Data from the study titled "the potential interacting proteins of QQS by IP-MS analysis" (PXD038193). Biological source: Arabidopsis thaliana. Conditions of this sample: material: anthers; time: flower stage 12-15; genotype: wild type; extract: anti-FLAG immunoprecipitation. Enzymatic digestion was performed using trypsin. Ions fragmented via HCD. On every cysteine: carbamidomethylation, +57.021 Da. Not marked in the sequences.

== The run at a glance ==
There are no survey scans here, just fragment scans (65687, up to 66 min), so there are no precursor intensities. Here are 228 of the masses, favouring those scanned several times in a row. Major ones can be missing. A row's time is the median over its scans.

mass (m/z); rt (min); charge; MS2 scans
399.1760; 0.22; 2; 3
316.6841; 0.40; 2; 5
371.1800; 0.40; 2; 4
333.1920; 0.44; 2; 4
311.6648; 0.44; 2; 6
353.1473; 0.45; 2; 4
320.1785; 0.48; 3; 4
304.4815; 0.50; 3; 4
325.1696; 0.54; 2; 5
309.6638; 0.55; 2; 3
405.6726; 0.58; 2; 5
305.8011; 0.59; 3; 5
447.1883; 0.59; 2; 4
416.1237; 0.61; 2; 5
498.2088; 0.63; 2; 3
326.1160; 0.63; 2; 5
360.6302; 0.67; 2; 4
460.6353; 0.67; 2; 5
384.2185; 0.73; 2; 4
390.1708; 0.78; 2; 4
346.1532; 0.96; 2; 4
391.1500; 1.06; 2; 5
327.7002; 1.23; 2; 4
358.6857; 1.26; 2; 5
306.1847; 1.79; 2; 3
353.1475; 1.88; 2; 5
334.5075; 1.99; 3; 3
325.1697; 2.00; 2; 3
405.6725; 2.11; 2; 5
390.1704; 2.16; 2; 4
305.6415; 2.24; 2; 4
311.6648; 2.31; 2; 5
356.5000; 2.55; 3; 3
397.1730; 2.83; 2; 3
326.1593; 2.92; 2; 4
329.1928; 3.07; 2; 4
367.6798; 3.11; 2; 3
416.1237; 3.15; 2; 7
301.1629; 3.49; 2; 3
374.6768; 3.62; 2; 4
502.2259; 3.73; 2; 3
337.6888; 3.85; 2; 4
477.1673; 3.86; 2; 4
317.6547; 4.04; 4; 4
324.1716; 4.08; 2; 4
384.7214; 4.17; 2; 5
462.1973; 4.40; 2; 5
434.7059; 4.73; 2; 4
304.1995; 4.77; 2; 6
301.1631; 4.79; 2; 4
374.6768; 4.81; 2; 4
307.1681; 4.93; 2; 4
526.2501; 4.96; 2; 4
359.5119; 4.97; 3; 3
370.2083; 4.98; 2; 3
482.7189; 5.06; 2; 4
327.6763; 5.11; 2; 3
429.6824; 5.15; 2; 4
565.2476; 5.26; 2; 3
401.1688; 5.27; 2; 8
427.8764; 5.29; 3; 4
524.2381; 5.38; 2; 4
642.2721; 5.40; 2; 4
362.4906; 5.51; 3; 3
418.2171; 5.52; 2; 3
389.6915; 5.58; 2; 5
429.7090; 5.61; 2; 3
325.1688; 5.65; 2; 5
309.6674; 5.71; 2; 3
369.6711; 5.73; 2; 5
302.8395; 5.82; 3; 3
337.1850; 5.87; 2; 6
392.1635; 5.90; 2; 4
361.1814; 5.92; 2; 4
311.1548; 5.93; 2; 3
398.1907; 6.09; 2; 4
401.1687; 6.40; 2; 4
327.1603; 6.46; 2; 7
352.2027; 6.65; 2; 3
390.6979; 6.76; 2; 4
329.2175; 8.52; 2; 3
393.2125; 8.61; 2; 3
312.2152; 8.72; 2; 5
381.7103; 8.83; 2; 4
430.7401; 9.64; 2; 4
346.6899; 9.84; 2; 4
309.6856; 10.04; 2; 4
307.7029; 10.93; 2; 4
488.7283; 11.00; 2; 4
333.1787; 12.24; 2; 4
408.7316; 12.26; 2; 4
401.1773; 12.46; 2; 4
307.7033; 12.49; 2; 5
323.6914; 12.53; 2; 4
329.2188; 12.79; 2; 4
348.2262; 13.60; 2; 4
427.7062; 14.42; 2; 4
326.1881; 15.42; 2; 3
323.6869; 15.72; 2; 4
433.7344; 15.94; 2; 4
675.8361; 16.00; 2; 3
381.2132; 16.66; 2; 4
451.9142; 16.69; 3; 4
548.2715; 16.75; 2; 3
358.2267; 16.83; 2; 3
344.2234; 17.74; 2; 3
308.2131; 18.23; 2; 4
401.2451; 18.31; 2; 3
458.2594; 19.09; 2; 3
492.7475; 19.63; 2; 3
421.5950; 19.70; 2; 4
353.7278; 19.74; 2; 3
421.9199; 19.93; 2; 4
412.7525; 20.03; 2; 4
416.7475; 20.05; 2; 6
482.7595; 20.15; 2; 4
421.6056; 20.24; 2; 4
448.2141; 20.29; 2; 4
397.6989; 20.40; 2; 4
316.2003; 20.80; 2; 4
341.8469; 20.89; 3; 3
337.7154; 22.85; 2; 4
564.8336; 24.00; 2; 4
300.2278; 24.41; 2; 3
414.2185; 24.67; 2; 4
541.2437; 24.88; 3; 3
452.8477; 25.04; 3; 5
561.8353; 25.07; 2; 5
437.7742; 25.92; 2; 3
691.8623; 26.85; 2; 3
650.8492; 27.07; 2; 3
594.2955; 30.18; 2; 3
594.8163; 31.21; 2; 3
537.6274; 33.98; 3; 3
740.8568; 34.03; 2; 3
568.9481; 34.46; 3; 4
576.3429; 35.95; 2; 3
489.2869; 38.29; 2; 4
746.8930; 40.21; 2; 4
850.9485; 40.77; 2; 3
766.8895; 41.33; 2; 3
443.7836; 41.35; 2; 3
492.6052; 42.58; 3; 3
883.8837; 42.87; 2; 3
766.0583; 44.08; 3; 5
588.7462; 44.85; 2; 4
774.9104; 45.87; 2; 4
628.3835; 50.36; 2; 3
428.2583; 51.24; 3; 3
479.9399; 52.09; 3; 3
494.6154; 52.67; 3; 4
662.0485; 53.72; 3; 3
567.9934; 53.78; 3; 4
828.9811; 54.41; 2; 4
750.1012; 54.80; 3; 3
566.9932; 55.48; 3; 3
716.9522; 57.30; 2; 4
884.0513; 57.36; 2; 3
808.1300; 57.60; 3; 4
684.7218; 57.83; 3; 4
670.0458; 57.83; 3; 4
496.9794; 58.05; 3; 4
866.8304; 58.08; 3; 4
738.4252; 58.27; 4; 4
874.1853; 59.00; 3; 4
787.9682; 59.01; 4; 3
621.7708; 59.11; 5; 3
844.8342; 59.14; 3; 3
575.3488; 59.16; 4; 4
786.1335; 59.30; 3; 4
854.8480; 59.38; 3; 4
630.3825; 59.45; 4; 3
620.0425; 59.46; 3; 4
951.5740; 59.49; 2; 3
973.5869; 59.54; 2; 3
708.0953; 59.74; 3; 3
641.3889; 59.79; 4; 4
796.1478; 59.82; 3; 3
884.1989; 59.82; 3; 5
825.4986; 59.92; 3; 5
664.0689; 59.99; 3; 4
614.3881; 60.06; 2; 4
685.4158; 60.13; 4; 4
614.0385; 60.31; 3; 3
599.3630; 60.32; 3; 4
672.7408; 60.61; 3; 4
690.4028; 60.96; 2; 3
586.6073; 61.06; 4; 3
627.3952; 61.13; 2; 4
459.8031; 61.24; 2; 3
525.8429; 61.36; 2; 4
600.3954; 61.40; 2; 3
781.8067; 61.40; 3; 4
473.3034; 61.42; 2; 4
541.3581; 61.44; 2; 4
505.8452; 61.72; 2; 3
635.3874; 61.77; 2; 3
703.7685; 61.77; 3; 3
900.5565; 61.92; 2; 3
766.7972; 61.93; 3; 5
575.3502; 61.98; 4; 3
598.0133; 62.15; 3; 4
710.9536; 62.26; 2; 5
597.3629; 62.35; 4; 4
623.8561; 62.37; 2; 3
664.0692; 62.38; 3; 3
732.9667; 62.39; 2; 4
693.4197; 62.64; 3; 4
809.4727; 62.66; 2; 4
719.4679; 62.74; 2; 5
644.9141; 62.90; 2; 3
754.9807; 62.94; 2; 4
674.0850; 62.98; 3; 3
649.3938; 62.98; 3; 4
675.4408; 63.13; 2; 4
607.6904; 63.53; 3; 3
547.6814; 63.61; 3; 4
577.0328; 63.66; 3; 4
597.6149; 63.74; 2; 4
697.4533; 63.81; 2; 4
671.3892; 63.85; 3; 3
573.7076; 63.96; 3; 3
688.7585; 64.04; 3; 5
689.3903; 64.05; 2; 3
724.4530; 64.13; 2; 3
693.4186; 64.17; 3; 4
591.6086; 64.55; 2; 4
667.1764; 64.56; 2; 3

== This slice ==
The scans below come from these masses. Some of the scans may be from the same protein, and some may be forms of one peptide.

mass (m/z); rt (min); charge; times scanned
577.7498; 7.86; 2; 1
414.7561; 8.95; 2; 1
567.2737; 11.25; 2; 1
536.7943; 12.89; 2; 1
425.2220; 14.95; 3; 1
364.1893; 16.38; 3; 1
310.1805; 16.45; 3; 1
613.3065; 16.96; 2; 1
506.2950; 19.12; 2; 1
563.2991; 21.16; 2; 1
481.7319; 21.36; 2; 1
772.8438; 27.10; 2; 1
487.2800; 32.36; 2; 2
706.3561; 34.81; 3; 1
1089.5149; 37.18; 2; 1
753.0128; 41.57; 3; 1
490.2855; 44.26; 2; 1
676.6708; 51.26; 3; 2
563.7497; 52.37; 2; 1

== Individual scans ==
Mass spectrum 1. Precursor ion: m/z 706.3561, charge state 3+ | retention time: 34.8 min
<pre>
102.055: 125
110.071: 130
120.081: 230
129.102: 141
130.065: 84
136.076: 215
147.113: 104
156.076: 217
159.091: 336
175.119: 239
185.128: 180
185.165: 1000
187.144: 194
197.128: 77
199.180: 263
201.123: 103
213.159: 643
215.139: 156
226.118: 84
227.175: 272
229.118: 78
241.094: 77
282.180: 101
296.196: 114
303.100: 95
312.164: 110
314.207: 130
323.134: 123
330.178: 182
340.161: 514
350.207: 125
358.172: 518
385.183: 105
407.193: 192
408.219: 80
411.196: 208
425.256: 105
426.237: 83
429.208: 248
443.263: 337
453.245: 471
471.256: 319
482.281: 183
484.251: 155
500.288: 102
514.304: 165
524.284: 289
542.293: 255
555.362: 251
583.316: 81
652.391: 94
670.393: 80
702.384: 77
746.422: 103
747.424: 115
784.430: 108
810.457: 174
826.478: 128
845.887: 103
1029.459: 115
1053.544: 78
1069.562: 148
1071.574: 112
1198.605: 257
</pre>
Explained peaks:
y1	175.119
y4	482.281
y6	652.391
y8	810.457
y10	1053.544
y15^2	845.887
b2	213.159
b3	314.207
y11-18	1198.605
b3-18	296.196
a2	185.165
Imm-E	102.055
Imm-H	110.071
Imm-Y	136.076
Possible identities:
#1 VLTLTEEDYNEGTAVAHVR (prob. 90%)
Source protein: Protein REDUCED CHLOROPLAST COVERAGE 1 (REC1, F4HS99)

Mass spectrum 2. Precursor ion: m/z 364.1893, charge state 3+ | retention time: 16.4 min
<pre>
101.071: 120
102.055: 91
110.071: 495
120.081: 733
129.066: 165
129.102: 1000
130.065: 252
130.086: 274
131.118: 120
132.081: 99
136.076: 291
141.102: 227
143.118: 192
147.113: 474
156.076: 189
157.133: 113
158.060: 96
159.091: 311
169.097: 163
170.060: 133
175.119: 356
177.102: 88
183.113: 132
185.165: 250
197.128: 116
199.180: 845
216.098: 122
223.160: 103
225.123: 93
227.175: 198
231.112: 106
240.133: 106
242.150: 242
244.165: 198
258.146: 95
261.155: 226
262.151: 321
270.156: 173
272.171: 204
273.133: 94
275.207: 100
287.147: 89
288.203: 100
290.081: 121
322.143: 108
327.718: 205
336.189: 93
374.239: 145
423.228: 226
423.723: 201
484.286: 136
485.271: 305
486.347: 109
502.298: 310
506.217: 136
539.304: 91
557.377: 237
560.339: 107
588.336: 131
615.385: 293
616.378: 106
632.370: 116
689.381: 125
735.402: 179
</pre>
Explained peaks:
y1	147.113
y2	275.207
y4^2	223.160
y5	560.339
y6	689.381
b2	216.098
y1-18	129.102
y1-17	130.086
y6-18^2	336.189
Imm-E	102.055
Imm-W	159.091
Possible identities:
#1 TNWEDGLKK (prob. 90%)
Source protein: Trifunctional UDP-glucose 4,6-dehydratase/UDP-4-keto-6-deoxy-D-glucose 3,5-epimerase/UDP-4-keto-L-rhamnose-reductase RHM2 (RHM2, Q9LPG6)

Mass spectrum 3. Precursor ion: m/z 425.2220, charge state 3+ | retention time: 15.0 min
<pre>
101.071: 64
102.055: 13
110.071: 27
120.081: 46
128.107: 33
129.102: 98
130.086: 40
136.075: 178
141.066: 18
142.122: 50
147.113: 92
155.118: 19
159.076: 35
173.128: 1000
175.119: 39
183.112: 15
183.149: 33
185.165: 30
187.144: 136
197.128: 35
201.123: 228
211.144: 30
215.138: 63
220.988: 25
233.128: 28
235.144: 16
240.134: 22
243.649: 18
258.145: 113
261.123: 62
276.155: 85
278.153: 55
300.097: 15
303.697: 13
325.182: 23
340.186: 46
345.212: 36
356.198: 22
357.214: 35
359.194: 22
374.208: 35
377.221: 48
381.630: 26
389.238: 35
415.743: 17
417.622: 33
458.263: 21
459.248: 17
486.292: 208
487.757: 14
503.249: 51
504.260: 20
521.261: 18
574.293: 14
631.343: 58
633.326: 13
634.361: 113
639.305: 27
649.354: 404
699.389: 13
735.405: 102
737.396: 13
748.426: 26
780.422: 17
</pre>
Explained peaks:
y1	147.113
y7	780.422
y8^2	459.248
y9^2	487.757
y1-18	129.102
y1-17	130.086
a2	159.076
Imm-E	102.055
Imm-H	110.071
Imm-Y	136.075
Possible identities:
#1 GEIGHVYNVGTK (prob. 90%)
Source protein: Trifunctional UDP-glucose 4,6-dehydratase/UDP-4-keto-6-deoxy-D-glucose 3,5-epimerase/UDP-4-keto-L-rhamnose-reductase RHM2 (RHM2, Q9LPG6)

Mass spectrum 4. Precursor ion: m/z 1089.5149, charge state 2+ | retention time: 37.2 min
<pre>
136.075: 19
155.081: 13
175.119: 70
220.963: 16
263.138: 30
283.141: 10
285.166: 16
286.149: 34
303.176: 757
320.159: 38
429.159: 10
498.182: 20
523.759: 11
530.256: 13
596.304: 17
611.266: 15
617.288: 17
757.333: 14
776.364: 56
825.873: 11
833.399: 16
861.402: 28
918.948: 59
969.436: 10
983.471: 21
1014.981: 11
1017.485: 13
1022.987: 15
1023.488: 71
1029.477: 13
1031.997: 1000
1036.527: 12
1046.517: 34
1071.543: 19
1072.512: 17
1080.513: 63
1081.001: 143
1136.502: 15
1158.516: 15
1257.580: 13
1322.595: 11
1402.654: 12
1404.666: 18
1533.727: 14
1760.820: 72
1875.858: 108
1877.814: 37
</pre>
Explained peaks:
y1	175.119
y2	303.176
y6	776.364
y8	1046.517
y15^2	918.948
y16^2	983.471
y17^2	1031.997
b4	429.159
b7	757.333
b12	1402.654
b15	1760.820
b16	1875.858
y2-18	285.166
y2-17	286.149
y8-17	1029.477
y9-17	1158.516
y11-17	1404.666
y17-18^2	1022.987
y17-17^2	1023.488
b5-18	498.182
b6-18	611.266
precursor-18^2	1080.513
precursor-17^2	1081.001
Possible identities:
#1 DPESSIQFVENRPFNDQR (prob. 99%)
Source protein: Trifunctional UDP-glucose 4,6-dehydratase/UDP-4-keto-6-deoxy-D-glucose 3,5-epimerase/UDP-4-keto-L-rhamnose-reductase RHM2 (RHM2, Q9LPG6)

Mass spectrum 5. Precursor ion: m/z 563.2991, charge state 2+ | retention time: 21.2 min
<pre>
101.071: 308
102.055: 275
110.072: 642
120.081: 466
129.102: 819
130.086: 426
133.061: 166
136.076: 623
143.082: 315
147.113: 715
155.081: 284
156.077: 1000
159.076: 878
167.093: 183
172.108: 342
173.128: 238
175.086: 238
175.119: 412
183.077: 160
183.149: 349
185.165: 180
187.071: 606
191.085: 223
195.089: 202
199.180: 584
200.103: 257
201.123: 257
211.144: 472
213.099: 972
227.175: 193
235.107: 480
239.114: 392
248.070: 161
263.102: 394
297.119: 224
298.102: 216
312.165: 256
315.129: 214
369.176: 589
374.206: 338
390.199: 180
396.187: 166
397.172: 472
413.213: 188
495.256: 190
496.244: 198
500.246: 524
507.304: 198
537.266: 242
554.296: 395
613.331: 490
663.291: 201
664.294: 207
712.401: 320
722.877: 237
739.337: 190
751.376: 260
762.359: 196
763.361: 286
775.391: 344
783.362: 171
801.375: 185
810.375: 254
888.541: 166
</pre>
Explained peaks:
y1	156.077
y2	213.099
y3	312.165
y4	413.213
y5	500.246
y6	613.331
y7	712.401
b2	200.103
b3	315.129
y2-18	195.089
b2-17	183.077
b3-18	297.119
b3-17	298.102
b4-18	396.187
b4-17	397.172
b5-18	495.256
b5-17	496.244
a1	101.071
a2	172.108
precursor-18^2	554.296
Imm-H	110.072
Possible identities:
#1 QADVVISTVGH (prob. 99%)
Source protein: Phenylcoumaran benzylic ether reductase 1 (PCBER1, Q9T030)

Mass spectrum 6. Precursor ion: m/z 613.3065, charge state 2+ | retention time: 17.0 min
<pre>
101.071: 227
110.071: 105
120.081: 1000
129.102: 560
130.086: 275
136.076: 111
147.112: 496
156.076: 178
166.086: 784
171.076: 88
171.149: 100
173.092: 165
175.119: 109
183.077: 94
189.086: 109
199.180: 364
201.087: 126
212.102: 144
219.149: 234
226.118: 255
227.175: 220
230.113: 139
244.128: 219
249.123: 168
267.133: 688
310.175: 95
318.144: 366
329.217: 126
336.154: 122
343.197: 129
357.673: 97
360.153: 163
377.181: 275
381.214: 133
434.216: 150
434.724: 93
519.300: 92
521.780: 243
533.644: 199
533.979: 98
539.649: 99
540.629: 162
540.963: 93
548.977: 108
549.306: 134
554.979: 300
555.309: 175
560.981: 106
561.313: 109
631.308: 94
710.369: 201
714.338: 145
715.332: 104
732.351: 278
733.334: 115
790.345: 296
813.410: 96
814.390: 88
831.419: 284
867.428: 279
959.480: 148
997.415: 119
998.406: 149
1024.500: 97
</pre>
Explained peaks:
y1	166.086
y2	267.133
b2	244.128
b3	343.197
b6	631.308
b7	732.351
b8	831.419
b9	959.480
y2-18	249.123
y3-18	377.181
b2-18	226.118
b7-18	714.338
b7-18^2	357.673
b8-18	813.410
b8-17	814.390
Imm-Q	101.071
Imm-F	120.081
Possible identities:
#1 KDVSSNTVQTF (prob. 99%)
Source protein: Trifunctional UDP-glucose 4,6-dehydratase/UDP-4-keto-6-deoxy-D-glucose 3,5-epimerase/UDP-4-keto-L-rhamnose-reductase RHM2 (RHM2, Q9LPG6)

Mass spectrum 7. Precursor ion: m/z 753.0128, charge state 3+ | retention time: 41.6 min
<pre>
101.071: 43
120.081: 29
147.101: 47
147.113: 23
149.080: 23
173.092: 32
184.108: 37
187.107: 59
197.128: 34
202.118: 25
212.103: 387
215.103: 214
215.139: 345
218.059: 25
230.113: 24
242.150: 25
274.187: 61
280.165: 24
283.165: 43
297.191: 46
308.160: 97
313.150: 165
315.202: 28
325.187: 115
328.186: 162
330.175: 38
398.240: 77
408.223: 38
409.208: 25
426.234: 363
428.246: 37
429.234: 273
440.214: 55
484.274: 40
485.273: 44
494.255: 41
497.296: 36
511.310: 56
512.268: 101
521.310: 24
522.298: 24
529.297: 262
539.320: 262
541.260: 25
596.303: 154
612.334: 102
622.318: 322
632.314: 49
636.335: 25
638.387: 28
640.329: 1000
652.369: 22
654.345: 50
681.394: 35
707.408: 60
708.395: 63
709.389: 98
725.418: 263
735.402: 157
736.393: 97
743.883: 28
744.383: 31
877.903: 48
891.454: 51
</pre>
Explained peaks:
y1	147.113
y5	521.310
y9	891.454
y16^2	877.903
b2	173.092
b3	230.113
b3-18	212.103
a3	202.118
Imm-F	120.081
Possible identities:
#1 ATGCIFEYDATHPEGSGIGFK (prob. 55%)
Source protein: Trifunctional UDP-glucose 4,6-dehydratase/UDP-4-keto-6-deoxy-D-glucose 3,5-epimerase/UDP-4-keto-L-rhamnose-reductase RHM2 (RHM2, Q9LPG6), if the peptide is right

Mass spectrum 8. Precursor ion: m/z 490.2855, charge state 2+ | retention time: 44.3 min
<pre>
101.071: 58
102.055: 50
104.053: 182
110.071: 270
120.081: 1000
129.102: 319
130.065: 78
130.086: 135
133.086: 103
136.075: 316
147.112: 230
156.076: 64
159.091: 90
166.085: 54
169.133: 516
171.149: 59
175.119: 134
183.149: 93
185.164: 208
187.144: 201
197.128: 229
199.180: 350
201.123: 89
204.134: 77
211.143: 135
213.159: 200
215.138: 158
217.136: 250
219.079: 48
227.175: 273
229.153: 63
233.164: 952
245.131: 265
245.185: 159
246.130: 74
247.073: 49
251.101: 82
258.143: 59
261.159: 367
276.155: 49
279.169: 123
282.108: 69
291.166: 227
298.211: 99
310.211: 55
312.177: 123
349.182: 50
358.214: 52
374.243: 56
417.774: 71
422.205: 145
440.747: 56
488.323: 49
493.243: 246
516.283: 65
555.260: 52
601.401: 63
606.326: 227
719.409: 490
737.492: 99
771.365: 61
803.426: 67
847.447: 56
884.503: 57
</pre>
Explained peaks:
y1	147.112
y2	204.134
y3	291.166
y4	422.205
y5	493.243
y6	606.326
y7	719.409
b2	261.159
b3	374.243
y1-18	129.102
y1-17	130.086
a2	233.164
int. IL-28	199.180
int. MS	219.079
int. IL	227.175
int. LLA	298.211
Imm-M	104.053
Imm-F	120.081
Possible identities:
#1 FILLAMSGK (prob. 99%)
Source protein: Trifunctional UDP-glucose 4,6-dehydratase/UDP-4-keto-6-deoxy-D-glucose 3,5-epimerase/UDP-4-keto-L-rhamnose-reductase RHM2 (RHM2, Q9LPG6)

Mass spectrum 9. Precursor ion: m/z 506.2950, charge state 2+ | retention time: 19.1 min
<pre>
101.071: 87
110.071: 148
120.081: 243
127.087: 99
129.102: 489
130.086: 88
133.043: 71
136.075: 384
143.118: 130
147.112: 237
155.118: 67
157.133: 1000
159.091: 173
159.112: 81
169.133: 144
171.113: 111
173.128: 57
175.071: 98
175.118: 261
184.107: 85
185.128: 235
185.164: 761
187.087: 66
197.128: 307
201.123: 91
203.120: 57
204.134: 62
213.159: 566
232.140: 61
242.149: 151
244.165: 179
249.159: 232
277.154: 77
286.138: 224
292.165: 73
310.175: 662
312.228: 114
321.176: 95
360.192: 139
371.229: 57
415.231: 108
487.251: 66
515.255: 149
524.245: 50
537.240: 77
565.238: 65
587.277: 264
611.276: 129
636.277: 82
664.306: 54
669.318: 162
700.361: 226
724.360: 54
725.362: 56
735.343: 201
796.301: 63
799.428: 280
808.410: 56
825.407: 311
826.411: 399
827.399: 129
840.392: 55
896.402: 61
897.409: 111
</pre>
Explained peaks:
y1	147.112
y2	244.165
y4	415.231
y6	587.277
y7	700.361
y8	799.428
b2	213.159
b3	312.228
y1-18	129.102
y1-17	130.086
a2	185.164
int. LGD	286.138
Possible identities:
#1 VIVLGDGNPK (prob. 99%)
Source protein: Phenylcoumaran benzylic ether reductase 1 (PCBER1, Q9T030)

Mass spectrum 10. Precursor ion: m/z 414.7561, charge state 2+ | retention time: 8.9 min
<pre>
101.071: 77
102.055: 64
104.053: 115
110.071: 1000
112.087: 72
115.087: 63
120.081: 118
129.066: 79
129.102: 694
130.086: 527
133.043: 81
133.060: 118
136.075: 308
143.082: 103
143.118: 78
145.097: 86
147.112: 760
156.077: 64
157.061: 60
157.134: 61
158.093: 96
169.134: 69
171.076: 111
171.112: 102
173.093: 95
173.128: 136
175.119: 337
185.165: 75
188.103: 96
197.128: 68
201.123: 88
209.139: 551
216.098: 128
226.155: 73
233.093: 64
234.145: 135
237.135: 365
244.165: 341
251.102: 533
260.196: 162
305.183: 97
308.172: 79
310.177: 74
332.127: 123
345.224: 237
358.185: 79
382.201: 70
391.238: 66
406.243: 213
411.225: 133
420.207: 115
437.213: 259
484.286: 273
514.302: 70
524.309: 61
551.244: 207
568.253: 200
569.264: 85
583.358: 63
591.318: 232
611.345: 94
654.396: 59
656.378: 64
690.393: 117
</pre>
Explained peaks:
y1	175.119
y3	345.224
b4	484.286
b5	583.358
b6	654.396
y1-17	158.093
precursor-17^2	406.243
Imm-R-17	112.087
Possible identities:
#1 RVIDVAR (prob. 75%)
Source protein: Trifunctional UDP-glucose 4,6-dehydratase/UDP-4-keto-6-deoxy-D-glucose 3,5-epimerase/UDP-4-keto-L-rhamnose-reductase RHM2 (RHM2, Q9LPG6), if the peptide is right
Probably mixed in: HVAEMLK (2+, m/z 414.23): y1 147.112, b2 237.135, y2 260.196, b3 308.172, y3 391.238, b4 437.213, b5 568.253, y5 591.318

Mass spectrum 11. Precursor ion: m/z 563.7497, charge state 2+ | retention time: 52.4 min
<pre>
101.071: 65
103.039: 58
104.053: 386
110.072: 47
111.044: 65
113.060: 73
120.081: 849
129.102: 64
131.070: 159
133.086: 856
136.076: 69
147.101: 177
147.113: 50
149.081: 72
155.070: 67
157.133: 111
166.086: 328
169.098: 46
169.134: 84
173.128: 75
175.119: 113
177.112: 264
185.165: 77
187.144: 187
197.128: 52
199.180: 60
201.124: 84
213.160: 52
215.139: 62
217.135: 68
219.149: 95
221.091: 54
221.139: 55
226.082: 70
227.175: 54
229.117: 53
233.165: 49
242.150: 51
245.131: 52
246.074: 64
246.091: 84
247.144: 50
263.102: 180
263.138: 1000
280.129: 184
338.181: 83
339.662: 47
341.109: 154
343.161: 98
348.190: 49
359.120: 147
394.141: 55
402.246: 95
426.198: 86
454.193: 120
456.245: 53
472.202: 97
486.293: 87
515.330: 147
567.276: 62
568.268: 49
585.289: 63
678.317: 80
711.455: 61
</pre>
Explained peaks:
y1	166.086
y2	280.129
b3	359.120
b4	472.202
b5	585.289
y2-17	263.102
y3-17	394.141
b2-18	226.082
b3-18	341.109
b4-18	454.193
b5-18	567.276
b5-17	568.268
int. NDL	343.161
int. NDLL	456.245
Imm-M	104.053
Imm-F	120.081
Possible identities:
#1 ENDLLMMNF (prob. 99%)
Source protein: Trifunctional UDP-glucose 4,6-dehydratase/UDP-4-keto-6-deoxy-D-glucose 3,5-epimerase/UDP-4-keto-L-rhamnose-reductase RHM2 (RHM2, Q9LPG6) (or a close relative)

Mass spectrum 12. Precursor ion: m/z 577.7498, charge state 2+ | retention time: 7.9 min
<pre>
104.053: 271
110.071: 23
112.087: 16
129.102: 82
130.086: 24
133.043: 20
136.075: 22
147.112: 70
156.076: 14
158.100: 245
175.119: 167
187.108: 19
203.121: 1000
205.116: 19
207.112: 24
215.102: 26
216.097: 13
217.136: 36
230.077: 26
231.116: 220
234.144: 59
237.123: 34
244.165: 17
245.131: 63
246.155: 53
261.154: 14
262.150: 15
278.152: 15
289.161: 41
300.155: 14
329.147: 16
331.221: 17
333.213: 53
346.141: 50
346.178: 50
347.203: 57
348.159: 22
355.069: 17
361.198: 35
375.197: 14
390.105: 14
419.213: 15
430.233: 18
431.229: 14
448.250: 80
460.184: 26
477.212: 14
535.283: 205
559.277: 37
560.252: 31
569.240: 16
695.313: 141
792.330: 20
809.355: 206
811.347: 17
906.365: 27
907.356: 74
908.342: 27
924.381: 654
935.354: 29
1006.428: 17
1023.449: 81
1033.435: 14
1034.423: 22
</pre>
Explained peaks:
y1	175.119
y2	246.155
y3	347.203
y4	448.250
y5	535.283
y6	695.313
y6^2	348.159
y7	809.355
y8	924.381
y9	1023.449
b2	231.116
b3	346.141
b4	460.184
y7-17	792.330
y8-18	906.365
y8-17	907.356
y9-17	1006.428
a2	203.121
precursor-17^2	569.240
int. VD-28	187.108
int. VD	215.102
int. DN	230.077
int. VDN	329.147
int. DNC	390.105
Imm-M	104.053
Imm-R-17	112.087
Imm-C(cam)	133.043
Possible identities:
#1 MVDNCSTTAR (prob. 99%)
Source protein: Ketol-acid reductoisomerase, chloroplastic (At3g58610, Q05758)

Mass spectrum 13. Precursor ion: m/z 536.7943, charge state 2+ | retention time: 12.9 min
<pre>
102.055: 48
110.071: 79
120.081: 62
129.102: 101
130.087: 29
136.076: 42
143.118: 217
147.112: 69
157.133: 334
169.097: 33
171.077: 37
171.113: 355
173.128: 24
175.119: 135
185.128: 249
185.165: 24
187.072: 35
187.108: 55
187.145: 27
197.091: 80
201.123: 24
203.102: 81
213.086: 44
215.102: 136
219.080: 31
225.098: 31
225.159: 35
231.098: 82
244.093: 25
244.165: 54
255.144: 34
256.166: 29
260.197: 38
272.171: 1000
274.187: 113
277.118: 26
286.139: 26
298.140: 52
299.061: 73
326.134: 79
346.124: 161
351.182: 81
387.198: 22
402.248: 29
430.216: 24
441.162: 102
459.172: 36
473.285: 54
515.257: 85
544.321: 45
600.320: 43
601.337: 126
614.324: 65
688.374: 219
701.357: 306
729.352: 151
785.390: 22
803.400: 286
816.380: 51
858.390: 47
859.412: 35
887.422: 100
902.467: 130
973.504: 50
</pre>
Explained peaks:
y1	175.119
y3	402.248
y4	473.285
y5	544.321
y6	601.337
y7	688.374
y8	803.400
y9	902.467
y10	973.504
b2	171.113
y8-18	785.390
a2	143.118
int. AAI	256.166
int. AVD	286.139
Possible identities:
#1 VAVDSGAAINR (prob. 99%)
Source protein: Ketol-acid reductoisomerase, chloroplastic (At3g58610, Q05758)

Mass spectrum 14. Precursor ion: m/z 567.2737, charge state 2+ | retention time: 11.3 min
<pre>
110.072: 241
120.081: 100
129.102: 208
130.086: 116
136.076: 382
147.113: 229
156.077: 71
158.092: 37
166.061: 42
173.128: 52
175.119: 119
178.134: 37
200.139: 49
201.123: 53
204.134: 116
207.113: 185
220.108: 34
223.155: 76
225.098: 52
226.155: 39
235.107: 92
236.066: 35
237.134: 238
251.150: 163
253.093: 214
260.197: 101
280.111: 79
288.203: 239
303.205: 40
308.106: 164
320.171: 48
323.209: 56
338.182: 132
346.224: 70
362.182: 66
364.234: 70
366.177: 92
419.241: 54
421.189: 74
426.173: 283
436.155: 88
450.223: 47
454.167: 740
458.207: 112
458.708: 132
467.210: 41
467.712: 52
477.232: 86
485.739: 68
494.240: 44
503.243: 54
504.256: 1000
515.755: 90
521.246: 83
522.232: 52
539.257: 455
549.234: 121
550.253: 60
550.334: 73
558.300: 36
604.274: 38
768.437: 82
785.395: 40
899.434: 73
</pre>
Explained peaks:
y1	147.113
y6	785.395
y7	899.434
y7^2	450.223
y8^2	485.739
b2	235.107
y1-18	129.102
y1-17	130.086
y8-17^2	477.232
a2	207.113
Imm-H	110.072
Imm-Y	136.076
Possible identities:
#1 YANSHEWVK (prob. 99%)
Source protein: Glycine cleavage system H protein 1, mitochondrial (GDH1, P25855) (or a close relative)

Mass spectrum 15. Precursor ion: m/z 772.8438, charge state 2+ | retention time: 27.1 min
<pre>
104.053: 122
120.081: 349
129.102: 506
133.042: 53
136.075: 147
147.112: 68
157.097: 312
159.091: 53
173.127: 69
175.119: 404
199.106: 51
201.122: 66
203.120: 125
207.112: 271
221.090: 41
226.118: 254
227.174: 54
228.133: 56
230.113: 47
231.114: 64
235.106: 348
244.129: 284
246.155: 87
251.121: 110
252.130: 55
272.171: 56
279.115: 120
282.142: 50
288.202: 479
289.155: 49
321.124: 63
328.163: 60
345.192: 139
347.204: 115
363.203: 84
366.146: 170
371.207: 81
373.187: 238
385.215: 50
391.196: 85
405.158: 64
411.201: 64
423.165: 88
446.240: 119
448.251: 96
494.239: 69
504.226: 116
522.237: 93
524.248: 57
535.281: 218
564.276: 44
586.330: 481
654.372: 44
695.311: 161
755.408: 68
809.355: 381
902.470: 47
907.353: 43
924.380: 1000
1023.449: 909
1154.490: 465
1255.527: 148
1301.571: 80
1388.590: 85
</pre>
Relative to scan 12, this peptide measures about 390.19 Da heavier. The peaks in common include that scan's y2, y3, y4, y5, y6, y7, y8 and y9.
Explained peaks:
y1	175.119
y2	246.155
y3	347.204
y4	448.251
y5	535.281
y6	695.311
y7	809.355
y8	924.380
y9	1023.449
y10	1154.490
y12	1388.590
b2	157.097
b3	244.129
b4	391.196
b5	522.237
y8-17	907.353
b3-18	226.118
b4-18	373.187
b5-18	504.226
a2	129.102
a4	363.203
a5	494.239
int. MV-28	203.120
int. SF-28	207.112
int. MV	231.114
int. SF	235.106
int. FM-28	251.121
int. FM	279.115
int. SFM	366.146
Imm-M	104.053
Imm-F	120.081
Imm-C(cam)	133.042
Possible identities:
#1 GVSFMVDNCSTTAR (prob. 99%)
Source protein: Ketol-acid reductoisomerase, chloroplastic (At3g58610, Q05758)

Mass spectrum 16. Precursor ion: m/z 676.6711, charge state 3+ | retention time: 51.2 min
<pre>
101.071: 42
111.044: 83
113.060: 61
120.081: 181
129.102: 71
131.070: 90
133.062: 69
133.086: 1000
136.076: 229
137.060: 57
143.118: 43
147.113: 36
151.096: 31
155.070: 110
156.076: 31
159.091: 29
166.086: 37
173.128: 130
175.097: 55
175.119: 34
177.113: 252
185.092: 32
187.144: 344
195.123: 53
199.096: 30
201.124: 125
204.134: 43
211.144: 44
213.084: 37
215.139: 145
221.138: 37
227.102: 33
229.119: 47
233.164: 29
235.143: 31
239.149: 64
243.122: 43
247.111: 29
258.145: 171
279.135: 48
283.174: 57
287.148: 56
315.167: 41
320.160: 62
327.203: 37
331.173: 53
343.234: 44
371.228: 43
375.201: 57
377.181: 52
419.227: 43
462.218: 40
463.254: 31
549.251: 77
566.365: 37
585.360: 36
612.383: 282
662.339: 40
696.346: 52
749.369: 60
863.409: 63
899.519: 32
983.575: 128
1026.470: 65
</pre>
Explained peaks:
y1	147.113
y2	204.134
y4	462.218
y5	549.251
y6	662.339
y7	749.369
y8	863.409
y9	1026.470
b2	215.139
y1-18	129.102
y3-18	315.167
a2	187.144
int. VYN	377.181
Imm-Q	101.071
Imm-Y	136.076
Possible identities:
#1 TISTQGMLAVYNSLSEEGK (prob. 99%)
Source protein: Ketol-acid reductoisomerase, chloroplastic (At3g58610, Q05758)

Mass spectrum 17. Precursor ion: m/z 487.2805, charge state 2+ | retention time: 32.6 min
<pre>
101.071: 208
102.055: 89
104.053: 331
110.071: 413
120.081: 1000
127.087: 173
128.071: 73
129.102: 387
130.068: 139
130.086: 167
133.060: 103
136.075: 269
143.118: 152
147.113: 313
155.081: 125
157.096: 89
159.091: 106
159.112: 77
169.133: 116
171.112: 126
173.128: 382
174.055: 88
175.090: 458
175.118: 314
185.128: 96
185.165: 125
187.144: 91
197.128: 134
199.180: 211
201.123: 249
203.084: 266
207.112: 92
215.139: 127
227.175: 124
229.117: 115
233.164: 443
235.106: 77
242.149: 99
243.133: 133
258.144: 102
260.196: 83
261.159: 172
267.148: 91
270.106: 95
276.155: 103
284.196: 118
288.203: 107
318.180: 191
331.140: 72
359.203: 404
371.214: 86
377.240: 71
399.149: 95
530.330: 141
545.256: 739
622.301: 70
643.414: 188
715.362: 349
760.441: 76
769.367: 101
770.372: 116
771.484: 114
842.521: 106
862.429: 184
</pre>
Explained peaks:
y1	175.118
y2	288.203
y4	530.330
y5	643.414
y6	771.484
y7	842.521
b2	203.084
b3	331.140
y6-18^2	377.240
a2	175.090
Imm-Q	101.071
Imm-E	102.055
Imm-M	104.053
Possible identities:
#1 MAQIEILR (prob. 85%)
Source protein: Ketol-acid reductoisomerase, chloroplastic (At3g58610, Q05758)

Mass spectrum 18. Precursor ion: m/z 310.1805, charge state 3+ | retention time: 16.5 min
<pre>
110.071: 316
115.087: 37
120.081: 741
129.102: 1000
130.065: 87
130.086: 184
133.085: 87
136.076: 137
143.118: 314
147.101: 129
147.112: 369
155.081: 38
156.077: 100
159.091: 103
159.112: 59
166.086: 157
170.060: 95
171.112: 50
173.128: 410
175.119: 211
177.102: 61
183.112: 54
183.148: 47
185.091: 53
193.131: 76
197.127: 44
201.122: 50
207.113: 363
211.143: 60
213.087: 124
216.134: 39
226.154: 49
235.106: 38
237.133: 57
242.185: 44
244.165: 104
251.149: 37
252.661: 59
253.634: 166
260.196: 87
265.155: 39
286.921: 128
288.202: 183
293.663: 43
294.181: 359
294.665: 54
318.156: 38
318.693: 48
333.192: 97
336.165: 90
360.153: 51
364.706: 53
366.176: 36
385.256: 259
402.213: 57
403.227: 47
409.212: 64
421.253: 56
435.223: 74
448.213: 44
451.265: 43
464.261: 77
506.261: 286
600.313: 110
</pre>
Explained peaks:
y1	166.086
y2	265.155
y3	402.213
y5	600.313
y6^2	364.706
y7^2	421.253
b2	201.122
b2-18	183.112
a2	173.128
int. PTH-18	318.156
int. PTH	336.165
int. KPTH	464.261
Imm-H	110.071
Imm-F	120.081
Possible identities:
#1 SIKPTHVF (prob. 85%)
Source protein: Trifunctional UDP-glucose 4,6-dehydratase/UDP-4-keto-6-deoxy-D-glucose 3,5-epimerase/UDP-4-keto-L-rhamnose-reductase RHM2 (RHM2, Q9LPG6)

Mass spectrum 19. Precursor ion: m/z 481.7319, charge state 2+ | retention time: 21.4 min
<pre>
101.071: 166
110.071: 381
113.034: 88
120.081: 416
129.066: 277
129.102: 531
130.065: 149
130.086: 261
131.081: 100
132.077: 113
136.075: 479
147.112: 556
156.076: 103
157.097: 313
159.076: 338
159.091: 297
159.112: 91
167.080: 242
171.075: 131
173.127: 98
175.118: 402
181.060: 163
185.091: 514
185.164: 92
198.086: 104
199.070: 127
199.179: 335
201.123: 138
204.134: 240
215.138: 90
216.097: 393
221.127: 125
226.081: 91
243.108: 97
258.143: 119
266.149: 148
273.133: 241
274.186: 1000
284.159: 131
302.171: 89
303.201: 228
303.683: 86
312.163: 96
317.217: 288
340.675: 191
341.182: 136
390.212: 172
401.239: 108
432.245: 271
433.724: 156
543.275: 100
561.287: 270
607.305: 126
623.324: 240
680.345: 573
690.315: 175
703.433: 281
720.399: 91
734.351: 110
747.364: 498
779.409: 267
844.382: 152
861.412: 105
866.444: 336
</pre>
Compared with scan 2, this peptide measures about 128.10 Da lighter. Shared peaks include that scan's b2 and y1. Moved by the same mass: that scan's y5 to 432.245 (y4 here), y6 to 561.287 (y5 here).
Explained peaks:
y1	147.112
y3	317.217
y4	432.245
y5	561.287
y6	747.364
y7	861.412
b2	216.097
y1-18	129.102
y1-17	130.086
y5-18	543.275
y7-17	844.382
b2-18	198.086
b2-17	199.070
Imm-W	159.091
Possible identities:
#1 TNWEDGLK (prob. 99%)
Source protein: Trifunctional UDP-glucose 4,6-dehydratase/UDP-4-keto-6-deoxy-D-glucose 3,5-epimerase/UDP-4-keto-L-rhamnose-reductase RHM2 (RHM2, Q9LPG6)

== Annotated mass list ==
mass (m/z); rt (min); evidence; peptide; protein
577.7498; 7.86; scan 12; MVDNCSTTAR; At3g58610
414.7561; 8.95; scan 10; RVIDVAR (uncertain); RHM2, if the peptide is right
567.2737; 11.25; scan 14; YANSHEWVK; GDH1 (or a close relative)
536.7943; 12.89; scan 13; VAVDSGAAINR; At3g58610
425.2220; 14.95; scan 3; GEIGHVYNVGTK; RHM2
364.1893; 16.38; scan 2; TNWEDGLKK; RHM2
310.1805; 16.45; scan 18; SIKPTHVF; RHM2
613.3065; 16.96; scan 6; KDVSSNTVQTF; RHM2
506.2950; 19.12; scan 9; VIVLGDGNPK; PCBER1
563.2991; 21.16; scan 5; QADVVISTVGH; PCBER1
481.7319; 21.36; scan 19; TNWEDGLK; RHM2
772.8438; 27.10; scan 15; GVSFMVDNCSTTAR; At3g58610
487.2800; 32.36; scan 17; MAQIEILR; At3g58610
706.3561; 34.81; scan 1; VLTLTEEDYNEGTAVAHVR; REC1
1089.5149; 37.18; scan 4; DPESSIQFVENRPFNDQR; RHM2
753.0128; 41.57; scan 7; ATGCIFEYDATHPEGSGIGFK (uncertain); RHM2, if the peptide is right
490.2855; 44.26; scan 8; FILLAMSGK; RHM2
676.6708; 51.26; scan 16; TISTQGMLAVYNSLSEEGK; At3g58610
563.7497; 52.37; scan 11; ENDLLMMNF; RHM2 (or a close relative)

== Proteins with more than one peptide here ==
- Scans 2, 3, 4, 6, 8, 11, 18 and 19: 8 peptides of Trifunctional UDP-glucose 4,6-dehydratase/UDP-4-keto-6-deoxy-D-glucose 3,5-epimerase/UDP-4-keto-L-rhamnose-reductase RHM2 (RHM2, Q9LPG6). These scans cover residues 205-213, 244-255, 274-291, 308-316, 357-367, 428-435 and 473-481 of its 667 residues. 1 of the peptides could also come from a close relative. Scans 7 and 10 may belong here too.
- Scans 5 and 9: 2 peptides of Phenylcoumaran benzylic ether reductase 1 (PCBER1, Q9T030). These scans cover residues 76-86 and 176-185 of its 308 residues.
- Scans 12, 13, 15, 16 and 17: 5 peptides of Ketol-acid reductoisomerase, chloroplastic (At3g58610, Q05758). These scans cover residues 357-375, 467-474, 503-516 and 536-546 of its 591 residues.